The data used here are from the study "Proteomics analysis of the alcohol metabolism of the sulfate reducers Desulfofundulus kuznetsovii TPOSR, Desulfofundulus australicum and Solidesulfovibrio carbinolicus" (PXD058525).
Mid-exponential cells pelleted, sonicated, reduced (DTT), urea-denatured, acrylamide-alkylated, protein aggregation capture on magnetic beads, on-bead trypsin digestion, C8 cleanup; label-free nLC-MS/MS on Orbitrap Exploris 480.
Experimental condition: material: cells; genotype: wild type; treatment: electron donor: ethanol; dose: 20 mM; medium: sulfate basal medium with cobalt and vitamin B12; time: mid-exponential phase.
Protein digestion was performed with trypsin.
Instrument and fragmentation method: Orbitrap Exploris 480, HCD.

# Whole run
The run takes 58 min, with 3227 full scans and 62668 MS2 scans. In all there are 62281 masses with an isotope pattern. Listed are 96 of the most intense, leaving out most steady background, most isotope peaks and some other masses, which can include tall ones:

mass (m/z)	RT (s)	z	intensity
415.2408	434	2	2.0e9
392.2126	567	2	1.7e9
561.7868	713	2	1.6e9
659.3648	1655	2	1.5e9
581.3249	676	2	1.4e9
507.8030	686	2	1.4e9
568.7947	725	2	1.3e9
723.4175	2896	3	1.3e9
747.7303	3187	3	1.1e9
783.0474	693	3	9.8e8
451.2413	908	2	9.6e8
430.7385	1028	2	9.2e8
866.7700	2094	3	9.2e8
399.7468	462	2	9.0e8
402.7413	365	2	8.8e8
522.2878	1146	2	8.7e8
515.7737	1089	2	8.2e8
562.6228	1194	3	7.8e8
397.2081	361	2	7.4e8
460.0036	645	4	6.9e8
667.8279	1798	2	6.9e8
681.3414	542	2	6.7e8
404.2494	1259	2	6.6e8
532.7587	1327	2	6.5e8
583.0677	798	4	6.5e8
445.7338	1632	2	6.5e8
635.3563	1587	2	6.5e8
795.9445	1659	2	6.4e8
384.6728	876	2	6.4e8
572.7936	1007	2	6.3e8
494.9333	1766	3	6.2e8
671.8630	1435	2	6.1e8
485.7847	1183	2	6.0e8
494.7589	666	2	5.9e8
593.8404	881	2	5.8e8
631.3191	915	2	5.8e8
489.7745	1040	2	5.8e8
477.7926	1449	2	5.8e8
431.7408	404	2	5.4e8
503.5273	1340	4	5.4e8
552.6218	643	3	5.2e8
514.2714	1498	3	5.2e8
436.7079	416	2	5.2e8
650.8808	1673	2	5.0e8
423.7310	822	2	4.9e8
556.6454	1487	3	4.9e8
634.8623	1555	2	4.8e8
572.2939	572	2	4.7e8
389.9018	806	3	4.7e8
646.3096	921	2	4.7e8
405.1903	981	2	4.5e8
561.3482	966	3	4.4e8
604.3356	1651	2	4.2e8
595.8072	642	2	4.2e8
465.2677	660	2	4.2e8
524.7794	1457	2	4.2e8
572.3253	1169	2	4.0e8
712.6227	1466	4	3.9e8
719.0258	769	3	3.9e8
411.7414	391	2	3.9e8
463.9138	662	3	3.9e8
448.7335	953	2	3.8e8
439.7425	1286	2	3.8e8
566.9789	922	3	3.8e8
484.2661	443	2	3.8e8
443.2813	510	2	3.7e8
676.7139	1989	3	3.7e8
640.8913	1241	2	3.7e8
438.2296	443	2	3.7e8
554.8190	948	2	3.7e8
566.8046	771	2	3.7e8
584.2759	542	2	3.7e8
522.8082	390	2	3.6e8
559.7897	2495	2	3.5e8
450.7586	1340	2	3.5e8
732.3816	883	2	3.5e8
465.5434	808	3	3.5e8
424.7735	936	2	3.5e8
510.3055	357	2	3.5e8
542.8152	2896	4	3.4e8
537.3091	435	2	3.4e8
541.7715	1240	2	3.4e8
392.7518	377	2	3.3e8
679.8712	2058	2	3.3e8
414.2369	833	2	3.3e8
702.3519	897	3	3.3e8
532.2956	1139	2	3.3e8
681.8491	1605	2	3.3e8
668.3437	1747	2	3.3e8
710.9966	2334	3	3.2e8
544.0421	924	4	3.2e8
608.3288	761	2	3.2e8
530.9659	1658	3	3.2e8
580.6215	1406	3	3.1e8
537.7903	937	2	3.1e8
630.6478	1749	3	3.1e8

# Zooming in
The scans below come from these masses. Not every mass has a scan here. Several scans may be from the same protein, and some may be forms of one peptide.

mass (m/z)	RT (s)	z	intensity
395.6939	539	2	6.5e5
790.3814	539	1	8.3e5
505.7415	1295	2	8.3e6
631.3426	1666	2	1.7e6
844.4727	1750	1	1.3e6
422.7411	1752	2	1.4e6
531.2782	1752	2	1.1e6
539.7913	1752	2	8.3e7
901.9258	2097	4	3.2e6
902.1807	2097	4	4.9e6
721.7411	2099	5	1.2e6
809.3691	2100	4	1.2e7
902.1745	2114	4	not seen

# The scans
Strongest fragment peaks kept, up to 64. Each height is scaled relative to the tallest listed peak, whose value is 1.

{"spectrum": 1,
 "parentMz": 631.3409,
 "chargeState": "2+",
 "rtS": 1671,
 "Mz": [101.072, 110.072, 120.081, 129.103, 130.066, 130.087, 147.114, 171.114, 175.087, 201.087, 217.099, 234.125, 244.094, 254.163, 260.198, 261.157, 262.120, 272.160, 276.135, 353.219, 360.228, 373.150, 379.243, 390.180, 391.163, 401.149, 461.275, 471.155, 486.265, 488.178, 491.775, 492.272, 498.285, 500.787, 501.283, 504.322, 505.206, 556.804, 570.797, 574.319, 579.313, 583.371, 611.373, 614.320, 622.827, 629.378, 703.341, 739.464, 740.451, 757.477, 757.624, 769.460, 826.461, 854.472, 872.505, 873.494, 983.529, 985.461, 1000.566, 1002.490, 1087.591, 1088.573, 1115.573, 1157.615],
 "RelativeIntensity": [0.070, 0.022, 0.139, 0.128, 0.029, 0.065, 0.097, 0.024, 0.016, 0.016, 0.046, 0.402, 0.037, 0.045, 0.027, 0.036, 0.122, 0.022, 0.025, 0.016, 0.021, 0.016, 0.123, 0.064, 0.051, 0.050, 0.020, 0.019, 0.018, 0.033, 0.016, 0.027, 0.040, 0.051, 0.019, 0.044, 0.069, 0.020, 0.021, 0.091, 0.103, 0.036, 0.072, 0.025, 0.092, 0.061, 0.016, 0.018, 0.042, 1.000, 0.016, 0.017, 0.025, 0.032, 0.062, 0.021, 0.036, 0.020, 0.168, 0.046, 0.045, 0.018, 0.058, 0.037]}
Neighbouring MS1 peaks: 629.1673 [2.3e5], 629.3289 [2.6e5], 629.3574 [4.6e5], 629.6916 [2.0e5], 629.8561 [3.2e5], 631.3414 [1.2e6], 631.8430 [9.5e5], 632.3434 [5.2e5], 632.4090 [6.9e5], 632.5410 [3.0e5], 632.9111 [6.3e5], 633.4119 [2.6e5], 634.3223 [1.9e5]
Peaks accounted for:
757.48,y(6)
234.13,a(2)
1000.57,y(8)
120.08,imm(F)
129.10,y(1)-H2O
379.24,y(6)++
262.12,b(2)
147.11,y(1)
622.83,precursor-NH3++
574.32,y(9)++
611.37,int. PRPFI
101.07,imm(Q)
505.21,b(4)
130.09,y(1)-NH3
390.18,b(3)
872.51,y(7)
1115.57,b(9)
391.16,int. FQD
500.79,y(8)++
1002.49,b(8)
254.16,int. PR
504.32,y(4)
740.45,y(6)-NH3
498.29,int. PRPF
244.09,int. QD
983.53,y(8)-NH3
488.18,b(4)-NH3
492.27,y(8)-NH3++
260.20,y(2)
276.14,int. FQ
985.46,b(8)-NH3
373.15,b(3)-NH3
491.78,y(8)-H2O++
Candidate: NFQDPRPFIK, 99%

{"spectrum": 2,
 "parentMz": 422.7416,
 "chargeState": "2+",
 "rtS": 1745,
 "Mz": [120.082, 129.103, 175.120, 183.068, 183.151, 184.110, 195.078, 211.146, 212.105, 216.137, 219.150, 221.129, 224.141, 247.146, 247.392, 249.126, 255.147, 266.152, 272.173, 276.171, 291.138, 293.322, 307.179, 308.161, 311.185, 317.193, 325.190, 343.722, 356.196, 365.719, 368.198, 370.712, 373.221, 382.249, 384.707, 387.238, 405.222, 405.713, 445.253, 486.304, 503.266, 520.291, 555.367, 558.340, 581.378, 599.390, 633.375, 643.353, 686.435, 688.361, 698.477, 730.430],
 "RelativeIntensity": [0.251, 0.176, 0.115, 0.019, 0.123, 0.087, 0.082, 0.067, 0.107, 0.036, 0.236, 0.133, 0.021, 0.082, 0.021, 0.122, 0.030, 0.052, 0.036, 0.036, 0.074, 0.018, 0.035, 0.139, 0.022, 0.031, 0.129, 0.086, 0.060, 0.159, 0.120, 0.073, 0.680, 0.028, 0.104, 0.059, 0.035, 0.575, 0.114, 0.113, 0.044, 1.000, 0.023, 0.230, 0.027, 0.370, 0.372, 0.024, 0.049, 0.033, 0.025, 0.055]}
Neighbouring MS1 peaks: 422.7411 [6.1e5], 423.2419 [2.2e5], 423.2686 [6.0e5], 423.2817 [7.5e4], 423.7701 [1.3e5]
Peaks accounted for:
520.29,y(4)
373.22,y(3)
633.38,y(5)
120.08,imm(F)
365.72,y(6)++
308.16,b(3)-NH3
325.19,b(3)
183.15,int. PL-CO
175.12,y(1)
212.11,b(2)
184.11,a(2)
195.08,b(2)-NH3
211.15,int. PL
356.20,y(3)-NH3
730.43,y(6)
503.27,y(4)-NH3
276.17,y(2)
307.18,b(3)-H2O
317.19,y(5)++
Candidate: NPLFPTR, 99%

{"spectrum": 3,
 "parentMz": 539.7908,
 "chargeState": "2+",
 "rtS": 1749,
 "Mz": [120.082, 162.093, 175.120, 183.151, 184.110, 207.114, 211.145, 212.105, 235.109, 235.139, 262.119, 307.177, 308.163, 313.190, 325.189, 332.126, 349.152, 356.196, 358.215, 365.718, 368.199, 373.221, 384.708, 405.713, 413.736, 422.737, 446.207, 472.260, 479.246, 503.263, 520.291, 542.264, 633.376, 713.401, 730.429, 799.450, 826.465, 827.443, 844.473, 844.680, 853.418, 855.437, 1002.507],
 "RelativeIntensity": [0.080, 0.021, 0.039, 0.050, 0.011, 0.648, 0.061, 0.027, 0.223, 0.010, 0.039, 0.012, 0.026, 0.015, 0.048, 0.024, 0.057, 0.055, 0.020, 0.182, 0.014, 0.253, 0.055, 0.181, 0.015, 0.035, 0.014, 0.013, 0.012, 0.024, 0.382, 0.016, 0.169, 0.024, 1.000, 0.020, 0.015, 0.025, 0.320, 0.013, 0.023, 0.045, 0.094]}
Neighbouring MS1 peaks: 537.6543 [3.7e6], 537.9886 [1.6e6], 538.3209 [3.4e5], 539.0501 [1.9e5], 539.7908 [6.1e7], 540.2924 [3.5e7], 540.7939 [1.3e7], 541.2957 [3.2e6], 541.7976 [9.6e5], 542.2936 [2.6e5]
Relative to scan 2, this peptide measures about 234.10 Da heavier. The two peak together, so the shorter may have broken off the longer in the ion source. Shared peaks include scan 2's y(1), y(3), y(4), y(5), y(6) and y(6)++. Shifted by that mass: that scan's b(2) to 446.21 (b(4) here).
Peaks accounted for:
730.43,y(6)
207.11,a(2)
520.29,y(4)
844.47,y(7)
373.22,y(3)
235.11,b(2)
365.72,y(6)++
633.38,y(5)
120.08,imm(F)
211.15,int. PL
349.15,b(3)
356.20,y(3)-NH3
183.15,int. PL-CO
325.19,int. NPL
175.12,y(1)
262.12,int. FN
422.74,y(7)++
212.11,int. NP
827.44,y(7)-NH3
332.13,b(3)-NH3
503.26,y(4)-NH3
713.40,y(6)-NH3
358.22,int. PLF
542.26,b(5)-NH3
413.74,y(7)-H2O++
826.47,y(7)-H2O
446.21,b(4)
472.26,int. FNPL
184.11,int. NP-CO
Candidate: SFNPLFPTR, 99%

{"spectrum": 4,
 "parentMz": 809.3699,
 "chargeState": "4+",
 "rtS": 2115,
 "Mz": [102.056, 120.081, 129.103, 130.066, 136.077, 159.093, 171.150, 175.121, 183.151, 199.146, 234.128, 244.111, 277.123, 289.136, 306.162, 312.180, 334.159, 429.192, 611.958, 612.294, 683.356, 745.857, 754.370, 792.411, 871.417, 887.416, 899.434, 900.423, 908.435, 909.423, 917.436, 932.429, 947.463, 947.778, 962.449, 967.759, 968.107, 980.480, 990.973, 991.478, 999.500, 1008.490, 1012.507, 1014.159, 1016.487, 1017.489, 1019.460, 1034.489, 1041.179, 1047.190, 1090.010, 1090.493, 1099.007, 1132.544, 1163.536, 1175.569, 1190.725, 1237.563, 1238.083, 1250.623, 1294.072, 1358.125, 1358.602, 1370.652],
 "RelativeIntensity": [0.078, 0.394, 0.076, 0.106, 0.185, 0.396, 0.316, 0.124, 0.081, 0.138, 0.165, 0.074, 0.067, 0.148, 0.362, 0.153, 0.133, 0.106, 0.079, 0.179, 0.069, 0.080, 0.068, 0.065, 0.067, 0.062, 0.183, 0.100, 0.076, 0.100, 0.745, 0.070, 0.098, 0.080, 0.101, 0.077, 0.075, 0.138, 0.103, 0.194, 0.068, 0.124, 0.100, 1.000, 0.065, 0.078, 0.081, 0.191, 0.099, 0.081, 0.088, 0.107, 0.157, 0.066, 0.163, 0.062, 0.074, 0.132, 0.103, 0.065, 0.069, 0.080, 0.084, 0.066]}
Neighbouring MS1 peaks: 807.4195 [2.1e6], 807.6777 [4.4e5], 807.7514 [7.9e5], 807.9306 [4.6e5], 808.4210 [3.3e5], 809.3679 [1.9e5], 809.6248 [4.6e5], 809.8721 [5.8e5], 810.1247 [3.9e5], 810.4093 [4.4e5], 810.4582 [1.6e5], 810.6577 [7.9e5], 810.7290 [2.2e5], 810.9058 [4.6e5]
Peaks accounted for:
917.44,y(15)++
159.09,imm(W)
120.08,imm(F)
306.16,a(2)
991.48,y(16)++ isotope
1034.49,y(17)++
136.08,imm(Y)
899.43,y(7)
1163.54,y(19)++
1099.01,y(18)++
312.18,y(2)
334.16,b(2)
175.12,y(1)
1090.49,y(18)-NH3++
429.19,int. WGAN
990.97,y(16)++
909.42,b(7)
1012.51,y(8)
1090.01,y(18)-H2O++
1358.13,y(23)++
611.96,y(15)+++
102.06,imm(E)
967.76,y(24)+++
908.44,y(15)-H2O++
244.11,int. WG
683.36,y(5)
1294.07,y(21)++
277.12,int. FE
1175.57,y(9)
Candidate: WFWGANFEESFPTEHGHYLSEEIEHR, 99%

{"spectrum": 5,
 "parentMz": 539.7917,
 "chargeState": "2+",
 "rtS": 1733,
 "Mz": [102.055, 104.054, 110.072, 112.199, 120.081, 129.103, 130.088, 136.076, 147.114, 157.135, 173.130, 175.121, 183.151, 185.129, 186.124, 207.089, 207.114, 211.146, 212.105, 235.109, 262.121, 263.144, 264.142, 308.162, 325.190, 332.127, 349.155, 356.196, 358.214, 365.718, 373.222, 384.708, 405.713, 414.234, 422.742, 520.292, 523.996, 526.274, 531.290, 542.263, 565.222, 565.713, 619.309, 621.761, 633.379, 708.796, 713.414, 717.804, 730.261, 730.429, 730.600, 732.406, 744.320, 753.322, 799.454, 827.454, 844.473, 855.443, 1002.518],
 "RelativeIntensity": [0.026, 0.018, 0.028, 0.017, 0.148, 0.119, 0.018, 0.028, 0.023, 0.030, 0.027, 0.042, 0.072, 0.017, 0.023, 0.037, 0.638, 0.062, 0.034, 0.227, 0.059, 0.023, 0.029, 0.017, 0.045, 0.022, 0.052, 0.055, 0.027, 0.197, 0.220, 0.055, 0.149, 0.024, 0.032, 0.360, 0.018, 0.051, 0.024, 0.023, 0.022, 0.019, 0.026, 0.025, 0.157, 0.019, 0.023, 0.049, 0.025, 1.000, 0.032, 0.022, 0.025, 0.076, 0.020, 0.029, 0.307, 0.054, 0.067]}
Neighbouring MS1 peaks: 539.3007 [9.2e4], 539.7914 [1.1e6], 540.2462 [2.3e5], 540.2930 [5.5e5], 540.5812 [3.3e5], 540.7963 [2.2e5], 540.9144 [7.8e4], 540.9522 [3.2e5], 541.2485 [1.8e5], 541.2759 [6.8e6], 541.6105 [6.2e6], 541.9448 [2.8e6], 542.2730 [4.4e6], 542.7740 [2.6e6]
Same precursor as scan 3 and at about the same time. The peaks in common include scan 3's y(1), y(3), y(4), y(5), y(6), y(6)++, y(7) and y(7)++.
Peaks accounted for:
730.43,y(6)
207.11,a(2)
520.29,y(4)
844.47,y(7)
235.11,b(2)
373.22,y(3)
365.72,y(6)++
633.38,y(5)
120.08,imm(F)
183.15,int. PL-CO
211.15,int. PL
262.12,int. FN
356.20,y(3)-NH3
349.16,b(3)
325.19,int. NPL
175.12,y(1)
212.11,int. NP
422.74,y(7)++
827.45,y(7)-NH3
358.21,int. PLF
542.26,b(5)-NH3
332.13,b(3)-NH3
Candidate: SFNPLFPTR, 99%

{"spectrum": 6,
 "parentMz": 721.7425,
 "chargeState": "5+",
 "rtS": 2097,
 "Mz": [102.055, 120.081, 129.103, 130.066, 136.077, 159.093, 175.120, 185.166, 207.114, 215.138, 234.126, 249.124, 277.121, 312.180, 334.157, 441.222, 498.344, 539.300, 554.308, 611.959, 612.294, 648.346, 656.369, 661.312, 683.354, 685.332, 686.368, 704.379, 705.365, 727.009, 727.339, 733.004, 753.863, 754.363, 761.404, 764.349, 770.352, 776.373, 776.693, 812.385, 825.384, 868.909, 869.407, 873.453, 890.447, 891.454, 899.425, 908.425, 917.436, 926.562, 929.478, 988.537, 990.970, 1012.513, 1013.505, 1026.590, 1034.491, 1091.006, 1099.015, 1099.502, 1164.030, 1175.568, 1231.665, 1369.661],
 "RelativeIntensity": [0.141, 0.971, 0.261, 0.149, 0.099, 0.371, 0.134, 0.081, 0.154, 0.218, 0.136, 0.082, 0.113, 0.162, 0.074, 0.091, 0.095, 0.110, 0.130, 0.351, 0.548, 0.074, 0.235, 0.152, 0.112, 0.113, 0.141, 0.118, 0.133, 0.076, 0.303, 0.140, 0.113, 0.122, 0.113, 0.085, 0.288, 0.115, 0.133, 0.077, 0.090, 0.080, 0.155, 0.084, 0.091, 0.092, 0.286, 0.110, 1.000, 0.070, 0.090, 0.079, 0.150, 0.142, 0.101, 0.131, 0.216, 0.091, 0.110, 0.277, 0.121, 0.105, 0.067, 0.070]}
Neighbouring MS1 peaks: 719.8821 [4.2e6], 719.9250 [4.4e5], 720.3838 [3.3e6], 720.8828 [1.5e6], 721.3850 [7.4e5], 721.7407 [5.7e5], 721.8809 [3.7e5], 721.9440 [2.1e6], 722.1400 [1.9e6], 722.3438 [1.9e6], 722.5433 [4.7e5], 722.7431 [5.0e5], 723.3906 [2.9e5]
Relative to scan 4, the neutral mass is about 370.23 Da heavier. The peaks in common include that scan's y(7), y(8), y(9), y(15)++, y(15)+++, y(16)++, y(17)++ and y(18)++. Moved by the same mass: scan 4's b(2) to 704.38 (b(5) here).
Peaks accounted for:
917.44,y(15)++
120.08,imm(F)
612.29,y(15)+++ isotope
159.09,imm(W)
611.96,y(15)+++
899.43,y(7)
215.14,a(2)
1034.49,y(17)++
312.18,y(2)
869.41,y(14)++ isotope
990.97,y(16)++
1012.51,y(8)
102.06,a(1)
686.37,b(5)-H2O
733.00,y(18)+++
175.12,y(1)
554.31,y(4)
754.36,y(12)++ isotope
704.38,b(5)
685.33,y(11)++
277.12,int. FE
753.86,y(12)++
683.35,y(5)
539.30,b(4)-H2O
1099.02,y(18)++
908.43,y(15)-H2O++
1175.57,y(9)
136.08,imm(Y)
441.22,y(3)
929.48,b(7)-H2O
249.12,int. FE-CO
868.91,y(14)++
812.39,y(6)
334.16,int. WF
1369.66,y(11)
Candidate: EIKWFWGANFEESFPTEHGHYLSEEIEHR, 99%

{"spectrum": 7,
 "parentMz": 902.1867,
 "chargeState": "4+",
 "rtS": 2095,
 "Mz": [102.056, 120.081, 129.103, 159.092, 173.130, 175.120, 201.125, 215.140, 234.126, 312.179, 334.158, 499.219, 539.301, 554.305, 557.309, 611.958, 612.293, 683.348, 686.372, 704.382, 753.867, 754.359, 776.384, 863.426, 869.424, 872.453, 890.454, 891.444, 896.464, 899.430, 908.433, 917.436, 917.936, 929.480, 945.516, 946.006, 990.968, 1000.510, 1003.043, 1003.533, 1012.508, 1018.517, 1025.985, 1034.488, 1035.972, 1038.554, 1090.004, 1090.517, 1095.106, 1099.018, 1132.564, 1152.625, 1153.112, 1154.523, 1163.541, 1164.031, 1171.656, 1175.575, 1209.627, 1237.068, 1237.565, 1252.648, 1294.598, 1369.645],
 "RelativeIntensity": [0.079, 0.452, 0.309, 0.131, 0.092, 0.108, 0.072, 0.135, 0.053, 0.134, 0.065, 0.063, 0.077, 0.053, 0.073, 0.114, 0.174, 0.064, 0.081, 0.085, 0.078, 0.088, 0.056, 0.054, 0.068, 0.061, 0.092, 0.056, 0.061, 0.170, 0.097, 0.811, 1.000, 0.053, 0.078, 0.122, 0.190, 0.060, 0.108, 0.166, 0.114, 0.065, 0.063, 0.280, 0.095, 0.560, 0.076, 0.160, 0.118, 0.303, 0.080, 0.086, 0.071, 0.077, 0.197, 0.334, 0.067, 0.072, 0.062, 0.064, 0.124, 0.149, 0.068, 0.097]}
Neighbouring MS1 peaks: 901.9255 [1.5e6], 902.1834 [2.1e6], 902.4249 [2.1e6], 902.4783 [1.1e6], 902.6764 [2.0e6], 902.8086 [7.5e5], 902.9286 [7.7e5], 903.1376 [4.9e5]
Peaks accounted for:
917.94,y(15)++ isotope
917.44,y(15)++
120.08,imm(F)
1099.02,y(18)++
1034.49,y(17)++
1163.54,y(19)++
990.97,y(16)++
612.29,y(15)+++ isotope
899.43,y(7)
215.14,a(2)
312.18,y(2)
159.09,imm(W)
1237.57,y(20)++ isotope
611.96,y(15)+++
1012.51,y(8)
175.12,y(1)
908.43,y(15)-H2O++
1369.65,y(11)
173.13,int. LS-CO
890.45,b(6)
704.38,b(5)
686.37,b(5)-H2O
1132.56,b(9)
102.06,a(1)
753.87,y(12)++
539.30,b(4)-H2O
1154.52,y(19)-H2O++
1090.00,y(18)-H2O++
557.31,b(4)
201.13,int. LS
1175.58,y(9)
1294.60,y(10)-H2O
334.16,int. WF
1018.52,b(8)
1237.07,y(20)++
683.35,y(5)
1025.99,y(17)-NH3++
872.45,b(6)-H2O
1000.51,b(8)-H2O
929.48,b(7)-H2O
554.31,y(4)
Candidate: EIKWFWGANFEESFPTEHGHYLSEEIEHR selected as M+1, 90%

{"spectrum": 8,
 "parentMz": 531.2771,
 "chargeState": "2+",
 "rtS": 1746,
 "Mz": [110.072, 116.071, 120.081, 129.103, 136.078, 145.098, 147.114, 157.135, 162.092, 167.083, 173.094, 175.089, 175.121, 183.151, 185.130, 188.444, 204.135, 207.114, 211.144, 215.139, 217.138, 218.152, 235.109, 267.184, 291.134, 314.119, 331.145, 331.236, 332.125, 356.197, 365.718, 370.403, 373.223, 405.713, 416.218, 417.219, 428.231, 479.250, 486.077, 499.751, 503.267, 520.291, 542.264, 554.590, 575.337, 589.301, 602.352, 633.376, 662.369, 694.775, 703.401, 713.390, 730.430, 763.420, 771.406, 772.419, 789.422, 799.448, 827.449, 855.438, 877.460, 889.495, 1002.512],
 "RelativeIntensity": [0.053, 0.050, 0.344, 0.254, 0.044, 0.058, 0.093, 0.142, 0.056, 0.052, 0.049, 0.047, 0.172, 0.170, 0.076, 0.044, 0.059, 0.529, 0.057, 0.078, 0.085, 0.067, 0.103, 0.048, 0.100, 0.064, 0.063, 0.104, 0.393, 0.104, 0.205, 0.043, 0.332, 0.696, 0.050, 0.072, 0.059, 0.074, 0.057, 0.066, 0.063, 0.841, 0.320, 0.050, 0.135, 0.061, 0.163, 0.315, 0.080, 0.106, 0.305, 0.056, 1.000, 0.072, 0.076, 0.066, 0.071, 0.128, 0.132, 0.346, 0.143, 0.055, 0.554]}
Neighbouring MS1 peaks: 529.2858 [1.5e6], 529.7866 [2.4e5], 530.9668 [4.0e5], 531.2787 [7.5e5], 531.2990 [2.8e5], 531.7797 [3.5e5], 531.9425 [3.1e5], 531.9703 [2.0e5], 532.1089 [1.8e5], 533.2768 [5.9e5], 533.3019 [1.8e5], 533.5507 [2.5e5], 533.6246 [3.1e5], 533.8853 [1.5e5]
Compared with scan 3, this peptide measures about 17.03 Da lighter. Shared peaks include scan 3's b(2), y(1), y(3), y(4), y(5), y(6) and y(6)++. Moved by the same mass: that scan's b(3) to 332.13, y(7) to 827.45.
Peaks accounted for:
730.43,y(6)
520.29,y(4)
405.71,y(7)-NH3++
207.11,a(2)
332.13,b(3)
120.08,imm(F)
373.22,y(3)
542.26,b(5)
633.38,y(5)
365.72,y(6)++
175.12,y(1)
183.15,int. PL-CO
827.45,y(7)
356.20,y(3)-NH3
235.11,b(2)
479.25,y(8)-NH3++
314.12,b(3)-H2O
503.27,y(4)-NH3
211.14,int. PL
Candidate: SFN(-17.03)PLFPTR, 90%

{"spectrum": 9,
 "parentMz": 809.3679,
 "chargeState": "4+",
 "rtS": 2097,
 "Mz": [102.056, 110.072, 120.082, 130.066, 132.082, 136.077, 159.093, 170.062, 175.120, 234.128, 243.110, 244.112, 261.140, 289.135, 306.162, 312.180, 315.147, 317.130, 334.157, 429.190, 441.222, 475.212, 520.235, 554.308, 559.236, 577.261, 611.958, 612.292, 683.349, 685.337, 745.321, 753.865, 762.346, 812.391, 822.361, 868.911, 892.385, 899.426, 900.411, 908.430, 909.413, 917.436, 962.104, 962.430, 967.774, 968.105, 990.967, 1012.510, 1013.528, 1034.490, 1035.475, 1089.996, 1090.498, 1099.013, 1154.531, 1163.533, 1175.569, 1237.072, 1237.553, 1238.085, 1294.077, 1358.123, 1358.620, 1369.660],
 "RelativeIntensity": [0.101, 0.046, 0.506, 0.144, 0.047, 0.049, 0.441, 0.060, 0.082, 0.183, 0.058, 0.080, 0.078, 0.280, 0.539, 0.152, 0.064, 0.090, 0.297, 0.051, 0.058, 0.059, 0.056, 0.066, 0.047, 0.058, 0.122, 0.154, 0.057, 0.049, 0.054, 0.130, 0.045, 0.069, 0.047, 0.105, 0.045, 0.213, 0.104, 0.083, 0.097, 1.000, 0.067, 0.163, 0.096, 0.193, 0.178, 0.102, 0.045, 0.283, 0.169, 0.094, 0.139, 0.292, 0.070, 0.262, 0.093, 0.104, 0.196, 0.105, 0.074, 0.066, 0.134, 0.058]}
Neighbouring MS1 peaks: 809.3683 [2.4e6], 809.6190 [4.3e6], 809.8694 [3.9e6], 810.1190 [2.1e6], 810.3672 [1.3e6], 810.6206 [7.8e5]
The same precursor as scan 4 and at about the same time. The peaks in common include scan 4's y(15)+++, y(16)++, y(17)++, y(18)++, y(19)++, y(21)++, y(23)++ and y(24)+++.
Peaks accounted for:
917.44,y(15)++
306.16,a(2)
120.08,imm(F)
159.09,imm(W)
334.16,b(2)
1099.01,y(18)++
1034.49,y(17)++
1163.53,y(19)++
899.43,y(7)
968.11,y(24)+++ isotope
990.97,y(16)++
612.29,y(15)+++ isotope
312.18,y(2)
1090.50,y(18)-NH3++
1358.62,y(23)++ isotope
753.87,y(12)++
611.96,y(15)+++
868.91,y(14)++
1237.07,y(20)++
1012.51,y(8)
102.06,imm(E)
909.41,b(7)
967.77,y(24)+++
1090.00,y(18)-H2O++
1175.57,y(9)
908.43,y(15)-H2O++
175.12,y(1)
1294.08,y(21)++
1154.53,y(19)-H2O++
812.39,y(6)
1358.12,y(23)++
554.31,y(4)
315.15,int. WGA
1369.66,y(11)
441.22,y(3)
577.26,b(4)
243.11,int. GAN
683.35,y(5)
520.24,b(3)
745.32,b(6)-NH3
429.19,int. WGAN
136.08,imm(Y)
685.34,y(11)++
110.07,imm(H)
892.39,b(7)-NH3
762.35,b(6)
Candidate: WFWGANFEESFPTEHGHYLSEEIEHR, 99%

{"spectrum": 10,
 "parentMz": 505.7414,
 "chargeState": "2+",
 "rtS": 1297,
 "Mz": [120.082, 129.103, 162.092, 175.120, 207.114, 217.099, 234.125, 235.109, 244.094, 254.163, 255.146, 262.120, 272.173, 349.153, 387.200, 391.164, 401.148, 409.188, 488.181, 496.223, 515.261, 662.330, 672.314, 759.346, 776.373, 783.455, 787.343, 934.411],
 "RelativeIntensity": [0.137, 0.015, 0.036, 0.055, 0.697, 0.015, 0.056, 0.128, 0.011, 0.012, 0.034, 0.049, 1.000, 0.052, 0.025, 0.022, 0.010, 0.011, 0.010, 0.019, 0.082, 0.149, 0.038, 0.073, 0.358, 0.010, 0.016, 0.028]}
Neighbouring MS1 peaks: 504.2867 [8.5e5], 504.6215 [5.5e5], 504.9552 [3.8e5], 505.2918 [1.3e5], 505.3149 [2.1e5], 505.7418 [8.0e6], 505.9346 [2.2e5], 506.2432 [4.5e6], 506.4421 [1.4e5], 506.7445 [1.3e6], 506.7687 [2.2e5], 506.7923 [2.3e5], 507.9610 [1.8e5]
Peaks accounted for:
272.17,y(2)
207.11,a(2)
776.37,y(6)
662.33,y(5)
120.08,imm(F)
235.11,b(2)
515.26,y(4)
759.35,y(6)-NH3
234.13,int. FN-CO
175.12,y(1)
349.15,b(3)
262.12,int. FN
255.15,y(2)-NH3
387.20,y(3)
391.16,int. FQD
496.22,b(4)
217.10,b(2)-H2O
254.16,y(2)-H2O
244.09,int. QD
409.19,int. FNF
Candidate: SFNFQDPR, 99%

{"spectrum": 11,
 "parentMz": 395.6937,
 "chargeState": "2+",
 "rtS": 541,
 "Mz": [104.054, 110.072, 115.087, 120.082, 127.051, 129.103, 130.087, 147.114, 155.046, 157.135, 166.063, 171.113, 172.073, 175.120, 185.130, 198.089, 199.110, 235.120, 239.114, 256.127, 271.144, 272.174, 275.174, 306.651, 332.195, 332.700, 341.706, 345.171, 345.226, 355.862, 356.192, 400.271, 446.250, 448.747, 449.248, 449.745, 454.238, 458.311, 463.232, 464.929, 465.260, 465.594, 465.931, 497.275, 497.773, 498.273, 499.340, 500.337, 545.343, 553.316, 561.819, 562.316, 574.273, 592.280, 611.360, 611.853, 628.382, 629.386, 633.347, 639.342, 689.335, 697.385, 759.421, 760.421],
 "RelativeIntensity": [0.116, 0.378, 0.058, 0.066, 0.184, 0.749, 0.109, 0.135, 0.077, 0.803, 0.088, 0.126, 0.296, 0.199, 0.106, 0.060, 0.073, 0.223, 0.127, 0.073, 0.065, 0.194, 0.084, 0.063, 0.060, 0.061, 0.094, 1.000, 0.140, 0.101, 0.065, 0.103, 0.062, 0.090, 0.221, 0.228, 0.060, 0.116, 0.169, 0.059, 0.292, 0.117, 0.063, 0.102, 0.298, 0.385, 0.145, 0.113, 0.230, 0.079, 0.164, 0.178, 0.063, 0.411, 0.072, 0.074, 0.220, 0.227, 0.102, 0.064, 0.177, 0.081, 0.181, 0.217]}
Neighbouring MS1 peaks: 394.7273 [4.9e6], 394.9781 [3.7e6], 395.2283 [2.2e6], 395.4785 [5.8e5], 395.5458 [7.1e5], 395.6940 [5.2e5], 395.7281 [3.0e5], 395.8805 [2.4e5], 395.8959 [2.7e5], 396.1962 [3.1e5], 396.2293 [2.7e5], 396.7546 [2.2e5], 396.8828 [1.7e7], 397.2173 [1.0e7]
Peaks accounted for:
345.17,y(6)++
129.10,y(1)-H2O
592.28,y(5)
689.34,y(6)
463.23,y(4)
147.11,y(1)
171.11,a(2)
104.05,imm(M)
130.09,y(1)-NH3
199.11,b(2)
574.27,y(5)-H2O
332.20,y(3)
Candidate: TPEMNAK, 99%

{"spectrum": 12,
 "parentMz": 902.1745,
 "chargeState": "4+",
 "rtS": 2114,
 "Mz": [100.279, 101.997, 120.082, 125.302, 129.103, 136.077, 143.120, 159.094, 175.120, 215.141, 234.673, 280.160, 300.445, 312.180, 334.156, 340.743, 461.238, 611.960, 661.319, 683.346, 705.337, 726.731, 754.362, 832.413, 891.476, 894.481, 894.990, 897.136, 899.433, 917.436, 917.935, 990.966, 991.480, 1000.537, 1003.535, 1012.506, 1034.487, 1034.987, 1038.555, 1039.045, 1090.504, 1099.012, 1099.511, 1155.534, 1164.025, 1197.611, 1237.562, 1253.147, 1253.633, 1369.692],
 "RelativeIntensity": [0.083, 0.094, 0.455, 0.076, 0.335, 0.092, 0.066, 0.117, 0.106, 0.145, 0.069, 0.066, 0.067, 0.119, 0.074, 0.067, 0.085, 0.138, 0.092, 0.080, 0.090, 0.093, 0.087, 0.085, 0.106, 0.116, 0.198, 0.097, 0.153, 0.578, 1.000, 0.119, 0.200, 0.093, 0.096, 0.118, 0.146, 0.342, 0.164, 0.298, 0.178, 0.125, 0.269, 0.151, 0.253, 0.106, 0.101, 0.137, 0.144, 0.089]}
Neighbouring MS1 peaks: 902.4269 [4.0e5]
Peaks accounted for:
917.94,y(15)++ isotope
917.44,y(15)++
120.08,imm(F)
1034.99,y(17)++ isotope
1099.51,y(18)++ isotope
1090.50,y(18)-NH3++
899.43,y(7)
1034.49,y(17)++
215.14,a(2)
611.96,y(15)+++
1099.01,y(18)++
312.18,y(2)
990.97,y(16)++
1012.51,y(8)
159.09,imm(W)
175.12,y(1)
136.08,imm(Y)
683.35,y(5)
Candidate: EIKWFWGANFEESFPTEHGHYLSEEIEHR selected as M+1, 65%; else EIKWFWGAN(+0.98)FEESFPTEHGHYLSEEIEHR, 20%

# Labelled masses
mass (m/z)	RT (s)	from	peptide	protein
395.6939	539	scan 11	TPEMNAK	4Fe-4S ferredoxin (A0A4P6HSM4)
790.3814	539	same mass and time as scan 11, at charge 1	TPEMNAK	4Fe-4S ferredoxin (A0A4P6HSM4)
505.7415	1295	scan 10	SFNFQDPR	4Fe-4S ferredoxin (A0A4P6HSM4)
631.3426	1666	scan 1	NFQDPRPFIK	4Fe-4S ferredoxin (A0A4P6HSM4)
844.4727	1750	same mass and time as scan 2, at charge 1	NPLFPTR	4Fe-4S ferredoxin (A0A4P6HSM4)
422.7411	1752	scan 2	NPLFPTR	4Fe-4S ferredoxin (A0A4P6HSM4)
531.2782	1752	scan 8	SFN(-17.03)PLFPTR	4Fe-4S ferredoxin (A0A4P6HSM4)
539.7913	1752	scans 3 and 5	SFNPLFPTR	4Fe-4S ferredoxin (A0A4P6HSM4)
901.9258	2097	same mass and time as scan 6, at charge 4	EIKWFWGANFEESFPTEHGHYLSEEIEHR	4Fe-4S ferredoxin (A0A4P6HSM4)
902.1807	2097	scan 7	EIKWFWGANFEESFPTEHGHYLSEEIEHR selected as M+1	4Fe-4S ferredoxin (A0A4P6HSM4)
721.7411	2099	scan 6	EIKWFWGANFEESFPTEHGHYLSEEIEHR	4Fe-4S ferredoxin (A0A4P6HSM4)
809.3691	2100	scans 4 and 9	WFWGANFEESFPTEHGHYLSEEIEHR	4Fe-4S ferredoxin (A0A4P6HSM4)
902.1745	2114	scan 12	EIKWFWGANFEESFPTEHGHYLSEEIEHR selected as M+1 (uncertain)	4Fe-4S ferredoxin (A0A4P6HSM4)

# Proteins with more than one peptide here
- Scans 1, 2, 3, 4, 5, 6, 7, 8, 9, 10, 11 and 12: 7 peptides of 4Fe-4S ferredoxin (C3Y92_18550, A0A4P6HSM4, Solidesulfovibrio carbinolicus). These scans cover residues 62-68, 87-115 and 169-189 of its 258 residues.